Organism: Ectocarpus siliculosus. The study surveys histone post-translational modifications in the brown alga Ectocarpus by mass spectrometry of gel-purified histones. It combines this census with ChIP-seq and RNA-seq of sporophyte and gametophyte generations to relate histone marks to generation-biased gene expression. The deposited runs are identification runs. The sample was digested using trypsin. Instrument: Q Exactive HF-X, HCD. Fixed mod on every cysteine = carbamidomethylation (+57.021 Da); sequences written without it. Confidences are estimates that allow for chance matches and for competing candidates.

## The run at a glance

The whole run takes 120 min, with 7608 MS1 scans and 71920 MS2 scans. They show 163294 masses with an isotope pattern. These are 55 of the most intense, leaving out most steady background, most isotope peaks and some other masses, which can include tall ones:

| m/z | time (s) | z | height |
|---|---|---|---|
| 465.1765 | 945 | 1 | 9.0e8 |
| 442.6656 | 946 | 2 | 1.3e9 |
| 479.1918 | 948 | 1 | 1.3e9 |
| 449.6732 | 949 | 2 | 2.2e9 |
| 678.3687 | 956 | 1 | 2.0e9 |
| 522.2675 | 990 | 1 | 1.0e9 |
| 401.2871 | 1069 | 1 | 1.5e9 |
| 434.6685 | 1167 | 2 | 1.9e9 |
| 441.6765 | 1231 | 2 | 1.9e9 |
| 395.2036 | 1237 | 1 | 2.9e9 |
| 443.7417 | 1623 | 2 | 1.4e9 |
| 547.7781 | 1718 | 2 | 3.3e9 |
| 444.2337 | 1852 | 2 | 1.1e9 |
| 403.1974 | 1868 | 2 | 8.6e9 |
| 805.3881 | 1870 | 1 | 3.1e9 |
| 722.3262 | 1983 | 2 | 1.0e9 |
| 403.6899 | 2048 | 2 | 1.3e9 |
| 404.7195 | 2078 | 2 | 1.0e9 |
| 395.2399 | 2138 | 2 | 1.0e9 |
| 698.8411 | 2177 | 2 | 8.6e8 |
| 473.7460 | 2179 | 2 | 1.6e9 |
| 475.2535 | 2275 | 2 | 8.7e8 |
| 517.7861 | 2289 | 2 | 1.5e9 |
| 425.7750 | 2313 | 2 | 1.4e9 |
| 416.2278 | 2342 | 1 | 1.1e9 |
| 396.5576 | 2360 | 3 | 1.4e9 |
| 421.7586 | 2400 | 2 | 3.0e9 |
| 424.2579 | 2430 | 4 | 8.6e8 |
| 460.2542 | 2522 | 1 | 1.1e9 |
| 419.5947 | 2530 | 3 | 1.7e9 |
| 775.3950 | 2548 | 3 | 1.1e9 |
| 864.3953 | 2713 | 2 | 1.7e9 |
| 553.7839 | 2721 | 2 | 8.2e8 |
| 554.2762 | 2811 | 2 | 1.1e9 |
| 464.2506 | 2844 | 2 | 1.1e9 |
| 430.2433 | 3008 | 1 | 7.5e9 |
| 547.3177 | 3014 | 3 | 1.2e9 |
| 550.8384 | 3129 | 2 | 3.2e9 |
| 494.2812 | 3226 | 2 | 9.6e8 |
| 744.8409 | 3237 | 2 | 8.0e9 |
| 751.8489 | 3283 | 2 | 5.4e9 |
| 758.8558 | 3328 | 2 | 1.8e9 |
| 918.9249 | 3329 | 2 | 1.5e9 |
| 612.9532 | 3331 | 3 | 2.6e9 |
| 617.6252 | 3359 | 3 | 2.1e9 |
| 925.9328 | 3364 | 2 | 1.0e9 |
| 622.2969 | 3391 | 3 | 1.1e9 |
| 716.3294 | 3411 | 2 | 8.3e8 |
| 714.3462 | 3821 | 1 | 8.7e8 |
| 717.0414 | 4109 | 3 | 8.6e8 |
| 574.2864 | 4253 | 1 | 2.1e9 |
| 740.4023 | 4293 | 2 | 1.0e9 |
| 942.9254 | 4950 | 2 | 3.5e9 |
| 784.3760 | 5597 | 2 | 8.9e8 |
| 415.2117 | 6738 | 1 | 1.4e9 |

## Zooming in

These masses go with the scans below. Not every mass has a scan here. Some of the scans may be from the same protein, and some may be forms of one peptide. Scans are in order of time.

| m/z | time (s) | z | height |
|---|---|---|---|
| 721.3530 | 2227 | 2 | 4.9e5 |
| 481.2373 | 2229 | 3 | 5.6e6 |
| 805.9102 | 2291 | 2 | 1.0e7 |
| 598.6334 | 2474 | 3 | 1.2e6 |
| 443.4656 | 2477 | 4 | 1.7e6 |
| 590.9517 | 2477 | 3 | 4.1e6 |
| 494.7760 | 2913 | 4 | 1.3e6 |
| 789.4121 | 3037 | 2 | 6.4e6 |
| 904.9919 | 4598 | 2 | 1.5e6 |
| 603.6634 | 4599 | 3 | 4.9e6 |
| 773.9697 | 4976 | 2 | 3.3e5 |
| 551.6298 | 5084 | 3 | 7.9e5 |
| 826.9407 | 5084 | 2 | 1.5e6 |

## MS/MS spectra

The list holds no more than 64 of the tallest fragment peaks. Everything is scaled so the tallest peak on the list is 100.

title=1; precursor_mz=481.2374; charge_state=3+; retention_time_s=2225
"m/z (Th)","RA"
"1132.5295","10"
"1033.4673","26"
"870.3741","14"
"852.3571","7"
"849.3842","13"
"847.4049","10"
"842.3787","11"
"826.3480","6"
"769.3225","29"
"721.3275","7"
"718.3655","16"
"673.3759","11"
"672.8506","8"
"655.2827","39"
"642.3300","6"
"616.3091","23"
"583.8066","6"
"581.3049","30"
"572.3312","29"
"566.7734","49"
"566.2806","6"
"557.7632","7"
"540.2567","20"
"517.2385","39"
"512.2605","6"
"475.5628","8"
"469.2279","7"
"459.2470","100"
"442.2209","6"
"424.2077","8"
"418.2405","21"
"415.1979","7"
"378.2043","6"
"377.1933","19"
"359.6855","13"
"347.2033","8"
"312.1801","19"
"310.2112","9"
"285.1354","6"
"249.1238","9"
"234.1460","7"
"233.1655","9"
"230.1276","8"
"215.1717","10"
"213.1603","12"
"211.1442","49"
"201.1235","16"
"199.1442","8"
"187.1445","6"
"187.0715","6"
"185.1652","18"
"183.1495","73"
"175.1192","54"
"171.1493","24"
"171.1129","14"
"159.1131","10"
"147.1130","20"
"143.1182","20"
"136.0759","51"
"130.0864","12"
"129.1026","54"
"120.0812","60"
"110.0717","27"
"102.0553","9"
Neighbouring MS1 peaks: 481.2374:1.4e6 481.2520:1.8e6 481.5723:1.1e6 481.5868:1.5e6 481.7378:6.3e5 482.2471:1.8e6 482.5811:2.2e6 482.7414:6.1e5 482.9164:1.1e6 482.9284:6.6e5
Likeliest peptide: RGYYDNTIFHR (almost certain)
From: Peptidyl-prolyl cis-trans isomerase (Esi_0128_0017, D8LDW9)
Fragment matches: 110.0717: imm H | 120.0812: imm F | 136.0759: imm Y | 175.1192: y1 | 230.1276: y3 2+ | 312.1801: y2 | 377.1933: b3 | 442.2209: y3-NH3 | 459.2470: y3 | 475.5628: precursor-NH3 3+ | 512.2605: a4 | 540.2567: b4 | 572.3312: y4 | 655.2827: b5 | 673.3759: y5 | 769.3225: b6 | 842.3787: a7 | 852.3571: b7-H2O | 870.3741: b7

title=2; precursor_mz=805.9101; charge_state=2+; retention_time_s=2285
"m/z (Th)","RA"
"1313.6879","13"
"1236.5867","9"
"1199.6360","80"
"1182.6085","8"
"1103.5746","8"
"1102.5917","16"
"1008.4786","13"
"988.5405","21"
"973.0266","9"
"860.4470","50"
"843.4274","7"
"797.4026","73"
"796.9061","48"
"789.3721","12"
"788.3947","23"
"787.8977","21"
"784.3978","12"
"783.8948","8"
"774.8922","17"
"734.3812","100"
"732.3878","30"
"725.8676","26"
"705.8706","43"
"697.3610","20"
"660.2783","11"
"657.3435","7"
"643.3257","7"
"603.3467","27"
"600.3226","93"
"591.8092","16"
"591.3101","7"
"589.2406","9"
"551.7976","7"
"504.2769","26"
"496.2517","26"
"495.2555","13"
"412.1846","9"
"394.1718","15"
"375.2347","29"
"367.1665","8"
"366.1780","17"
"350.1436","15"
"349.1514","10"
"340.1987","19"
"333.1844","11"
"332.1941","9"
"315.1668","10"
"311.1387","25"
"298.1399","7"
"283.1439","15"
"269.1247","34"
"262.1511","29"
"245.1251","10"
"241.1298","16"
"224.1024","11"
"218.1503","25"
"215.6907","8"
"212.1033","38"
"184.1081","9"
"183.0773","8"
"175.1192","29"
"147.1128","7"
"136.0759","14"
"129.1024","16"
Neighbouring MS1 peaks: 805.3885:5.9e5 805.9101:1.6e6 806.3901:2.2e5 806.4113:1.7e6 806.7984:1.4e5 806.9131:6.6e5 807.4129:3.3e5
Likeliest peptide: (ac)-TGPNPNKQEVEISR (almost certain)
From: Photosystem II reaction center protein L (psbL, D1J7D3)
Fragment matches: 175.1192: y1 | 183.0773: b2-H2O | 184.1081: int PN-CO | 212.1033: int PN | 245.1251: y2-NH3 | 262.1511: y2 | 269.1247: int GPN | 298.1399: b3 | 340.1987: int PNK | 366.1780: int GPNP | 375.2347: y3 | 394.1718: b4-H2O | 412.1846: b4 | 504.2769: y4 | 551.7976: y9 2+ | 591.8092: y10-NH3 2+ | 600.3226: y10 2+ | 603.3467: y5 | 657.3435: y11 2+ | 697.3610: y12-NH3 2+ | 705.8706: y12 2+ | 725.8676: y13-NH3 2+ | 732.3878: y6 | 734.3812: y13 2+ | 796.9061: precursor-H2O 2+ | 797.4026: precursor-NH3 2+ | 843.4274: y7-NH3 | 860.4470: y7 | 988.5405: y8 | 1008.4786: b9 | 1102.5917: y9 | 1182.6085: y10-NH3 | 1199.6360: y10 | 1236.5867: b11 | 1313.6879: y11

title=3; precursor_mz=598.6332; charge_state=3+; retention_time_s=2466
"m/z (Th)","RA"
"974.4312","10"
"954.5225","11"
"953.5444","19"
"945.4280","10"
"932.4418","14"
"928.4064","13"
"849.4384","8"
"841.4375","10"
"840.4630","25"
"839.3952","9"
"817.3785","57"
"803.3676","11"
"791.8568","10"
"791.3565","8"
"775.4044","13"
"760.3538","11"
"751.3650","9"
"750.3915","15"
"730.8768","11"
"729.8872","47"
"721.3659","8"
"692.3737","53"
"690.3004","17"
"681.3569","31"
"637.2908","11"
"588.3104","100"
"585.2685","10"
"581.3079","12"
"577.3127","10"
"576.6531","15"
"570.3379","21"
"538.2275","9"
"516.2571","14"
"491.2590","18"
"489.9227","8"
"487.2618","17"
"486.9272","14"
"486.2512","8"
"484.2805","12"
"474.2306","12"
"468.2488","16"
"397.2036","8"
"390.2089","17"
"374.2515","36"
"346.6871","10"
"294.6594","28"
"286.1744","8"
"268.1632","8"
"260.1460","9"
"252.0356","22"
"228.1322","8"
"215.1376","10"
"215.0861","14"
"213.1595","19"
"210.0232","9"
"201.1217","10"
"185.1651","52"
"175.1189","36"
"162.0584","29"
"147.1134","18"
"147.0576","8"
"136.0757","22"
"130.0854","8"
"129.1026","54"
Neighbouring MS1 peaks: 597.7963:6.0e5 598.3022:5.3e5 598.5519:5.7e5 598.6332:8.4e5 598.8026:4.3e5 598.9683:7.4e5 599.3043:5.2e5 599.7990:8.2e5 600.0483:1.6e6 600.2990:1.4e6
Likeliest peptide: VIKDFM(ox)VQGGDPTGTGR (almost certain)
From: Peptidyl-prolyl cis-trans isomerase (Esi_0128_0017, D8LDW9)
Fragment matches: 175.1189: y1 | 185.1651: a2 | 213.1595: b2 | 294.6594: y6 2+ | 390.2089: y4 | 474.2306: y5-NH3 | 491.2590: y5 | 588.3104: y6 | 750.3915: b6 | 760.3538: y8 | 791.3565: y15 2+ | 791.8568: y15 2+ isotope | 817.3785: y9 | 839.3952: y16-NH3 2+ | 849.4384: b7 | 928.4064: y10-NH3 | 945.4280: y10

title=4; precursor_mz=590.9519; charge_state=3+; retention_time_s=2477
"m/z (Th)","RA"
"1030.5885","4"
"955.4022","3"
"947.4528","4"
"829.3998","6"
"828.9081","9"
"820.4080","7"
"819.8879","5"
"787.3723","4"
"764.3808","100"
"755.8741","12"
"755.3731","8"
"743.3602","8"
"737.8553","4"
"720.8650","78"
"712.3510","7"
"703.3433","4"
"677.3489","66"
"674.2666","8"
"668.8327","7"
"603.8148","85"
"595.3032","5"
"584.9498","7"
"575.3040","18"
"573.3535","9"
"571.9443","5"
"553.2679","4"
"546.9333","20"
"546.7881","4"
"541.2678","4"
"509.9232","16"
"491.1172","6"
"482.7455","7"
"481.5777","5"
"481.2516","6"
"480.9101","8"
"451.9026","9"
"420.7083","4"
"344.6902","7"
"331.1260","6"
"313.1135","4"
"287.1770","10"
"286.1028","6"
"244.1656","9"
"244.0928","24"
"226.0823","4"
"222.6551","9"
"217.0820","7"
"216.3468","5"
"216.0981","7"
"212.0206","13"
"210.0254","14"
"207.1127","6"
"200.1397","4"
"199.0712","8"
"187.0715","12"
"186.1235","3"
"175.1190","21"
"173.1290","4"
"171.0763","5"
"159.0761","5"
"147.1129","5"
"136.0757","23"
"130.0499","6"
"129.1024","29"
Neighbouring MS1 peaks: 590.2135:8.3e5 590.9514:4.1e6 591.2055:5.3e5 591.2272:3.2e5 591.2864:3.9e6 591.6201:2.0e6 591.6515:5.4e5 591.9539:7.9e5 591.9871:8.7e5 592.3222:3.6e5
Likeliest peptide: GGESSFGGKFEDEIRR (almost certain)
From: Peptidyl-prolyl cis-trans isomerase (Esi_0128_0017, D8LDW9)
Fragment matches: 159.0761: int GE-CO | 175.1190: y1 | 186.1235: int GK | 187.0715: int GE | 199.0712: int ES-H2O | 216.0981: a3 | 217.0820: int ES | 222.6551: y3 2+ | 226.0823: b3-H2O | 244.0928: b3 | 287.1770: y4 2+ | 313.1135: b4-H2O | 331.1260: b4 | 344.6902: y5 2+ | 482.7455: y7 2+ | 509.9232: y13 3+ | 546.7881: y8 2+ | 571.9443: y15 3+ | 575.3040: y9 2+ | 584.9498: precursor-H2O 3+ | 595.3032: y10-NH3 2+ | 603.8148: y10 2+ | 668.8327: y11-NH3 2+ | 677.3489: y11 2+ | 712.3510: y12-NH3 2+ | 720.8650: y12 2+ | 755.3731: y13-H2O 2+ | 755.8741: y13-NH3 2+ | 764.3808: y13 2+ | 828.9081: y14 2+ | 947.4528: y7-NH3

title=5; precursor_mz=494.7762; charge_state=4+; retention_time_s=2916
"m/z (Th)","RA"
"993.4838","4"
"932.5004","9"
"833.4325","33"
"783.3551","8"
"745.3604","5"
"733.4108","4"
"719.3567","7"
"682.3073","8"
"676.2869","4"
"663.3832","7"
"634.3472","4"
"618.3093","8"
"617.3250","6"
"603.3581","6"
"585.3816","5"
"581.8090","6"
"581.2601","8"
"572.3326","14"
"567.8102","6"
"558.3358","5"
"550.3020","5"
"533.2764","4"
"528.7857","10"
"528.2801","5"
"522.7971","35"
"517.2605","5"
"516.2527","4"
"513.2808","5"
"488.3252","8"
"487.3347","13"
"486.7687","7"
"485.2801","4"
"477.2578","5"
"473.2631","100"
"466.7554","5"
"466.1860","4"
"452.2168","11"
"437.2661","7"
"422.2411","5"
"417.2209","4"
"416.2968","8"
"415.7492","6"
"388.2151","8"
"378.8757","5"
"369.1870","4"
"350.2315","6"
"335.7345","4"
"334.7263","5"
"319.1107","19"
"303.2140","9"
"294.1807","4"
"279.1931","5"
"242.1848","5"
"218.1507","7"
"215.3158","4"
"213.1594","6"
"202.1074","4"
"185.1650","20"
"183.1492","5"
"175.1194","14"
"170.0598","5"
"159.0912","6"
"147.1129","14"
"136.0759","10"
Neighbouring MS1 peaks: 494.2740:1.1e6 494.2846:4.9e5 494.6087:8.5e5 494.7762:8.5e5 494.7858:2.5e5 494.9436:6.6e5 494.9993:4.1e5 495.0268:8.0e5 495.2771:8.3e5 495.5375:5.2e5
Likeliest peptide: unknown

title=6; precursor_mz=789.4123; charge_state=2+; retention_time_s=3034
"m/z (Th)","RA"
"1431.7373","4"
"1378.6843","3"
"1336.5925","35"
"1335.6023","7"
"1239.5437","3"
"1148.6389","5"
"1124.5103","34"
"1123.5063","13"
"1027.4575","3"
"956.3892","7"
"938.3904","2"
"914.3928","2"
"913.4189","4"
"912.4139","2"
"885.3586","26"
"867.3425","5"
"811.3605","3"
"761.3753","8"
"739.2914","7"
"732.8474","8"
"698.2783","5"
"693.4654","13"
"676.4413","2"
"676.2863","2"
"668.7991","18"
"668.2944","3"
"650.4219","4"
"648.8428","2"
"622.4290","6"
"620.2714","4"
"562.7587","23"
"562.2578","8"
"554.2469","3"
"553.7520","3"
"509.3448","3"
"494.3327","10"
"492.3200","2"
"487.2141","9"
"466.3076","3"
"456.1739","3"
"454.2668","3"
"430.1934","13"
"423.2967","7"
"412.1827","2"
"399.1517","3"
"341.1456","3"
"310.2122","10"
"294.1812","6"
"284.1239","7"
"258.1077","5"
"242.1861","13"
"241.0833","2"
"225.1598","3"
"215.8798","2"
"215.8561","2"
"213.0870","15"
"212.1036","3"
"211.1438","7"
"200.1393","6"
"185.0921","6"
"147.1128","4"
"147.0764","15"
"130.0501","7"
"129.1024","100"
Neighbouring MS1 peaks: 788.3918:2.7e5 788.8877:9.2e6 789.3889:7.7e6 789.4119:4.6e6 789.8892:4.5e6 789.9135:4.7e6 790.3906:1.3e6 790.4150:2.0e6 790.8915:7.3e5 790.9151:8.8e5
Likeliest peptide: AKPLVLAPGEDGPGEQ (highly likely)
From: Peptidyl-prolyl cis-trans isomerase (Esi_0128_0017, D8LDW9)
Fragment matches: 130.0501: y1-NH3 | 147.0764: y1 | 200.1393: b2 | 212.1036: int GPG | 258.1077: y2-H2O | 284.1239: int PGE | 310.2122: int PLV | 341.1456: int GPGE | 399.1517: int PGED | 412.1827: y4-H2O | 423.2967: int PLVL | 430.1934: y4 | 456.1739: int PGEDG | 487.2141: y5 | 492.3200: b5-NH3 | 494.3327: int PLVLA | 509.3448: b5 | 622.4290: b6 | 676.4413: b7-NH3 | 693.4654: b7 | 867.3425: y9-H2O | 885.3586: y9 | 938.3904: y10-H2O | 956.3892: y10 | 1148.6389: b12 | 1378.6843: y14 | 1431.7373: b15

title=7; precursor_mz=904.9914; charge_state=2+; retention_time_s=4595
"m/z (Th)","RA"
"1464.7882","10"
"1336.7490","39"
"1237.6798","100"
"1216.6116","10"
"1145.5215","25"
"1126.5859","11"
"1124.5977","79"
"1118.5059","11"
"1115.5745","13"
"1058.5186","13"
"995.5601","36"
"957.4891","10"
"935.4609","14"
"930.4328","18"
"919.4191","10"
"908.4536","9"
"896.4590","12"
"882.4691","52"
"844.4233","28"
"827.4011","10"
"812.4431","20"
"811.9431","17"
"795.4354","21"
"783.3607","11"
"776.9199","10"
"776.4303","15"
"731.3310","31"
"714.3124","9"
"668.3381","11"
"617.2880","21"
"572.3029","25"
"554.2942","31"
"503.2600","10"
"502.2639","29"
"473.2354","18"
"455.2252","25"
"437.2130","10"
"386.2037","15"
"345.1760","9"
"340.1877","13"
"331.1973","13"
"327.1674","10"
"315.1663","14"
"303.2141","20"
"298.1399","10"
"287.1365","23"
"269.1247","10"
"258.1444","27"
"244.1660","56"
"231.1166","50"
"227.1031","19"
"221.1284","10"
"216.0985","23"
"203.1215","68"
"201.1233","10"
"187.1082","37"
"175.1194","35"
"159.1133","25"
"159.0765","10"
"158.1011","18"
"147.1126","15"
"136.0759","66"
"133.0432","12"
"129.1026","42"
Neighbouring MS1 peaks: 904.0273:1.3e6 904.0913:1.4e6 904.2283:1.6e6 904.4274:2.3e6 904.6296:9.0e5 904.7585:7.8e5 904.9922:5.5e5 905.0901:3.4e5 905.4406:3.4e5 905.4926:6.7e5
Likeliest peptide: SVASQVIELSSYLEKR (almost certain)
From: ATP synthase subunit alpha (Esi_0026_0111, D8LJM3)
Fragment matches: 136.0759: imm Y | 159.0765: int AS | 159.1133: a2 | 175.1194: y1 | 187.1082: b2 | 201.1233: int LS | 216.0985: int SQ | 258.1444: b3 | 269.1247: int ASQ-H2O | 287.1365: int ASQ | 303.2141: y2 | 315.1663: int SQV | 327.1674: b4-H2O | 345.1760: b4 | 386.2037: int VASQ | 455.2252: b5-H2O | 473.2354: b5 | 554.2942: b6-H2O | 572.3029: b6 | 776.4303: y13 2+ | 795.4354: y6 | 811.9431: y14 2+ | 812.4431: y14 2+ isotope | 882.4691: y7 | 995.5601: y8 | 1124.5977: y9 | 1237.6798: y10 | 1336.7490: y11

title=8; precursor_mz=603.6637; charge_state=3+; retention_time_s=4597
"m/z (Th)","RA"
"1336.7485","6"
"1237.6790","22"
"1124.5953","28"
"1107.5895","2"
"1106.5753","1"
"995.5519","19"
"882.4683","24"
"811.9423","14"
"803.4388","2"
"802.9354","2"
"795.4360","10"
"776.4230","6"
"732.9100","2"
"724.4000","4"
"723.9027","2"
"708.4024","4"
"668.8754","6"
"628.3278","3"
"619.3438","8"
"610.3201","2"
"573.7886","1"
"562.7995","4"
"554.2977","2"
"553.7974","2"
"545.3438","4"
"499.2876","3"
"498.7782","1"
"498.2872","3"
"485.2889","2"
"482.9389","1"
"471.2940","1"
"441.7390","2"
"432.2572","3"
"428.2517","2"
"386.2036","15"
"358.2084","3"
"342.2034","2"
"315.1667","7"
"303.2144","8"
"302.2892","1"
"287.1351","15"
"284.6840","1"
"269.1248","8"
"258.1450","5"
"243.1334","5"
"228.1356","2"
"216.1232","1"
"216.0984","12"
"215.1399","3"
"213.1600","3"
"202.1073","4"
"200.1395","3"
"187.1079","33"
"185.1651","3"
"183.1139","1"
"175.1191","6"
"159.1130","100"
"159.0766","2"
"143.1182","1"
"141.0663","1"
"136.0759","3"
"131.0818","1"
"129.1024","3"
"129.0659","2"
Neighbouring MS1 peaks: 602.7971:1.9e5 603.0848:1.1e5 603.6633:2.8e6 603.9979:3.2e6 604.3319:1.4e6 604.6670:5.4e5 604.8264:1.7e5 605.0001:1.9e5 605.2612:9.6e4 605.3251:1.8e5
The same neutral mass as scan 7, in a different charge state and at about the same time. Recurring here: scan 7's y6, y7, y8, y9, y10, y11, y13 2+ and y14 2+.
Likeliest peptide: SVASQVIELSSYLEKR (almost certain)
From: ATP synthase subunit alpha (Esi_0026_0111, D8LJM3)
Fragment matches: 131.0818: int AS-CO | 136.0759: imm Y | 141.0663: int AS-H2O | 159.0766: int AS | 159.1130: a2 | 175.1191: y1 | 185.1651: int VI-CO | 187.1079: b2 | 200.1395: int QV-CO | 213.1600: int VI | 215.1399: int IE-CO | 216.0984: int SQ | 228.1356: int QV | 243.1334: int IE | 258.1450: b3 | 269.1248: int ASQ-H2O | 287.1351: int ASQ | 303.2144: y2 | 315.1667: int SQV | 342.2034: int VIE | 386.2036: int VASQ | 428.2517: int SQVI | 432.2572: y3 | 441.7390: y7 2+ | 545.3438: y4 | 553.7974: y9-H2O 2+ | 554.2977: b6-H2O | 562.7995: y9 2+ | 619.3438: y10 2+ | 668.8754: y11 2+ | 708.4024: y5 | 723.9027: y12-H2O 2+ | 724.4000: y12-NH3 2+ | 732.9100: y12 2+ | 776.4230: y13 2+ | 795.4360: y6 | 802.9354: y14-H2O 2+ | 803.4388: y14-H2O 2+ isotope | 811.9423: y14 2+ | 882.4683: y7 | 995.5519: y8 | 1106.5753: y9-H2O | 1124.5953: y9 | 1237.6790: y10 | 1336.7485: y11

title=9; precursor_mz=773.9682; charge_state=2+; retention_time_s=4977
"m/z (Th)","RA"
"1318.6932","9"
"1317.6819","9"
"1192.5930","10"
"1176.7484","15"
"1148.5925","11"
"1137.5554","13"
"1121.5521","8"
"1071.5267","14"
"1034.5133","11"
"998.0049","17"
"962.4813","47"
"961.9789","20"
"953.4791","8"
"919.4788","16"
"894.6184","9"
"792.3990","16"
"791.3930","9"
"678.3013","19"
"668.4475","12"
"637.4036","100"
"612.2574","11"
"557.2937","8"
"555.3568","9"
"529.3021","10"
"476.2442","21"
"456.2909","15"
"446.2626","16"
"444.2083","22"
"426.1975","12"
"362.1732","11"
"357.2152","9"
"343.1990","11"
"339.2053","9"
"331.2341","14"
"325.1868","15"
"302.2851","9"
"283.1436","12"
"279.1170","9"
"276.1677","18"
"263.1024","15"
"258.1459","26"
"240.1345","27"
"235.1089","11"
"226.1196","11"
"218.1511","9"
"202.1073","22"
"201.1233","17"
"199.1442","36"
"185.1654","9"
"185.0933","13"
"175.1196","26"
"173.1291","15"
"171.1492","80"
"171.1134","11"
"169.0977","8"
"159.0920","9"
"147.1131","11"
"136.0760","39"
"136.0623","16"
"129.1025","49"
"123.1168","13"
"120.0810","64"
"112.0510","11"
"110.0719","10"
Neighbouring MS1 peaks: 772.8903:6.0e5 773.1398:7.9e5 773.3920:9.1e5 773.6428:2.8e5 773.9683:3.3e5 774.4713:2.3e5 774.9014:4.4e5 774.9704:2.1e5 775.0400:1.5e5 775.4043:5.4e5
Likeliest peptide: TTAPPNALLLVPALR (highly likely)
From: Uncharacterized protein (Esi_0041_0096, D8LMV5)
Fragment matches: 175.1196: y1 | 185.0933: b2-H2O | 456.2909: y4 | 555.3568: y5 | 637.4036: y12 2+ | 668.4475: y6 | 894.6184: y8 | 1176.7484: y11
Probably mixed in: SLGVAGFGWAQWAAK (2+, m/z 774.90): 147.1131: y1 | 201.1233: b2 | 218.1511: y2 | 258.1459: b3 | 357.2152: b4 | 1121.5521: y10 | 1192.5930: y11

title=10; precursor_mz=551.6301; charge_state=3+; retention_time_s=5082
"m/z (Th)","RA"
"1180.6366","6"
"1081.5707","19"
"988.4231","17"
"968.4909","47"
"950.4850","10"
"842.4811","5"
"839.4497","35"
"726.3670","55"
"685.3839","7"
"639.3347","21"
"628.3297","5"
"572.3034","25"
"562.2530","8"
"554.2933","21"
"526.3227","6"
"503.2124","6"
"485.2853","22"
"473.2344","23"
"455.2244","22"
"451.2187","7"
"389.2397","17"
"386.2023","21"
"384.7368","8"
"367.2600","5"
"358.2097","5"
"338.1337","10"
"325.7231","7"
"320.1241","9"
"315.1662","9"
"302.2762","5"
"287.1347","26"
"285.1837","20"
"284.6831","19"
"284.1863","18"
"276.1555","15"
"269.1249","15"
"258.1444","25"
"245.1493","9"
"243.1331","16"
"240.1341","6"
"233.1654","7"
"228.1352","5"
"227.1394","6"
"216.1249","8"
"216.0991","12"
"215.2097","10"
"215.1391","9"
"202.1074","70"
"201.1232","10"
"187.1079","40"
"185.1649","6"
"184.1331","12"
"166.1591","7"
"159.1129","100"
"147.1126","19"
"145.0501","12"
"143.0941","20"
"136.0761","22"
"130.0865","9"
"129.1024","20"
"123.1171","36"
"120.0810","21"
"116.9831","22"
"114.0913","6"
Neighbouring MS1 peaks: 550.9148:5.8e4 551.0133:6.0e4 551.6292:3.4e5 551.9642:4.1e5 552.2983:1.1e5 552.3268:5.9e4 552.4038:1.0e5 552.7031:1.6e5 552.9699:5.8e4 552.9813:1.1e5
Relative to scan 7, the neutral mass is about 156.10 Da lighter. Shared peaks include that scan's b2, b3, b5 and b6. Shifted by that mass: scan 7's y2 to 147.1126 (y1 here), y6 to 639.3347 (y5 here), y7 to 726.3670 (y6 here), y8 to 839.4497 (y7 here), y9 to 968.4909 (y8 here).
Likeliest peptide: SVASQVIELSSYLEK (almost certain)
From: ATP synthase subunit alpha (Esi_0026_0111, D8LJM3)
Fragment matches: 129.1024: y1-H2O | 130.0865: y1-NH3 | 136.0761: imm Y | 147.1126: y1 | 159.1129: a2 | 187.1079: b2 | 201.1232: int LS | 215.1391: int IE-CO | 216.0991: int SQ | 228.1352: int QV | 240.1341: b3-H2O | 243.1331: int IE | 258.1444: b3 | 269.1249: int ASQ-H2O | 276.1555: y2 | 287.1347: int ASQ | 315.1662: int SQV | 320.1241: int SSY-H2O | 338.1337: int SSY | 386.2023: int VASQ | 389.2397: y3 | 451.2187: int LSSY | 455.2244: b5-H2O | 473.2344: b5 | 554.2933: b6-H2O | 572.3034: b6 | 639.3347: y5 | 685.3839: b7 | 726.3670: y6 | 839.4497: y7 | 950.4850: y8-H2O | 968.4909: y8 | 1081.5707: y9 | 1180.6366: y10

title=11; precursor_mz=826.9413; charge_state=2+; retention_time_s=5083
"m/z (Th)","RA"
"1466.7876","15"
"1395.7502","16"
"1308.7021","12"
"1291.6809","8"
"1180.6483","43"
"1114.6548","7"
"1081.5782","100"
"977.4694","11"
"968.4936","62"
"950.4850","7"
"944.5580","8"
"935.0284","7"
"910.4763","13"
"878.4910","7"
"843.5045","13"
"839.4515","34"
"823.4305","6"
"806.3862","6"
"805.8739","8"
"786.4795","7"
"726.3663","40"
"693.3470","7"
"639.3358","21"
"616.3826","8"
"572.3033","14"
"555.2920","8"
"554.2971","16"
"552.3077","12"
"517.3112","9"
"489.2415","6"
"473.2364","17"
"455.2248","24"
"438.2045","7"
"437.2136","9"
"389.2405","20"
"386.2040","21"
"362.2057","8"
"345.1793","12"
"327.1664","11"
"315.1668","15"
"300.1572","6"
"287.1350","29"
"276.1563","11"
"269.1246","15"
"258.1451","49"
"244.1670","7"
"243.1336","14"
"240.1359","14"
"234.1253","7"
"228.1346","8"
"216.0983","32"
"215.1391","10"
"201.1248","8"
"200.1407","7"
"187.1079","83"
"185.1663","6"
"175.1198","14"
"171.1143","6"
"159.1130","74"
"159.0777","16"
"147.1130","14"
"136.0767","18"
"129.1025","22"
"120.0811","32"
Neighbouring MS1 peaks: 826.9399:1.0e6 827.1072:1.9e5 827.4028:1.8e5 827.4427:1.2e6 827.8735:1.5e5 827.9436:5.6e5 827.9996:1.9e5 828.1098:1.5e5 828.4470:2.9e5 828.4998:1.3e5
Same neutral mass as scan 10, in a different charge state and at about the same time. The peaks in common include scan 10's y2, y3, y5, y6, y7, y8, y9 and y10.
Likeliest peptide: SVASQVIELSSYLEK (almost certain)
From: ATP synthase subunit alpha (Esi_0026_0111, D8LJM3)
Fragment matches: 129.1025: y1-H2O | 136.0767: imm Y | 147.1130: y1 | 159.0777: int AS | 159.1130: a2 | 171.1143: int VA | 187.1079: b2 | 200.1407: int QV-CO | 201.1248: int LS | 215.1391: int IE-CO | 216.0983: int SQ | 228.1346: int QV | 240.1359: b3-H2O | 243.1336: int IE | 258.1451: b3 | 269.1246: int ASQ-H2O | 276.1563: y2 | 287.1350: int ASQ | 315.1668: int SQV | 327.1664: b4-H2O | 345.1793: b4 | 386.2040: int VASQ | 389.2405: y3 | 455.2248: b5-H2O | 473.2364: b5 | 552.3077: y4 | 554.2971: b6-H2O | 572.3033: b6 | 639.3358: y5 | 726.3663: y6 | 839.4515: y7 | 950.4850: y8-H2O | 968.4936: y8 | 1081.5782: y9 | 1180.6483: y10 | 1291.6809: y11-NH3 | 1308.7021: y11 | 1395.7502: y12 | 1466.7876: y13

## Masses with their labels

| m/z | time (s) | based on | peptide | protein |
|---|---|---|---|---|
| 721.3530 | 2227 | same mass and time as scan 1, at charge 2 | RGYYDNTIFHR | Peptidyl-prolyl cis-trans isomerase (D8LDW9) |
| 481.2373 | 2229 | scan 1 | RGYYDNTIFHR | Peptidyl-prolyl cis-trans isomerase (D8LDW9) |
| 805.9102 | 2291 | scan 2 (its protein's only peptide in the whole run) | (ac)-TGPNPNKQEVEISR | psbL (rests on one peptide) |
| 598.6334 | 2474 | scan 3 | VIKDFM(ox)VQGGDPTGTGR | Peptidyl-prolyl cis-trans isomerase (D8LDW9) |
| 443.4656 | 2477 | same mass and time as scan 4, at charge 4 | GGESSFGGKFEDEIRR | Peptidyl-prolyl cis-trans isomerase (D8LDW9) |
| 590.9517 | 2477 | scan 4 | GGESSFGGKFEDEIRR | Peptidyl-prolyl cis-trans isomerase (D8LDW9) |
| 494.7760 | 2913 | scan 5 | unknown | - |
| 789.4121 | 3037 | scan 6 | AKPLVLAPGEDGPGEQ | Peptidyl-prolyl cis-trans isomerase (D8LDW9) |
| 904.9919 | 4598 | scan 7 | SVASQVIELSSYLEKR | ATP synthase subunit alpha (D8LJM3) |
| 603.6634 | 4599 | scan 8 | SVASQVIELSSYLEKR | ATP synthase subunit alpha (D8LJM3) |
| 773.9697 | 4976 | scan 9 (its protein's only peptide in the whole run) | TTAPPNALLLVPALR | Uncharacterized protein (D8LMV5) (rests on one peptide) |
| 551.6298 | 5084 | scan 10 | SVASQVIELSSYLEK | ATP synthase subunit alpha (D8LJM3) |
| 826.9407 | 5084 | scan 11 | SVASQVIELSSYLEK | ATP synthase subunit alpha (D8LJM3) |

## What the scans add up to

- Scans 1, 3, 4 and 6: 4 peptides of Peptidyl-prolyl cis-trans isomerase (Esi_0128_0017, D8LDW9). These scans cover residues 40-83 and 157-172 of its 172 residues.
- Scans 7, 8, 10 and 11: 2 peptides of ATP synthase subunit alpha (Esi_0026_0111, D8LJM3). These scans cover residues 39-54 of its 522 residues.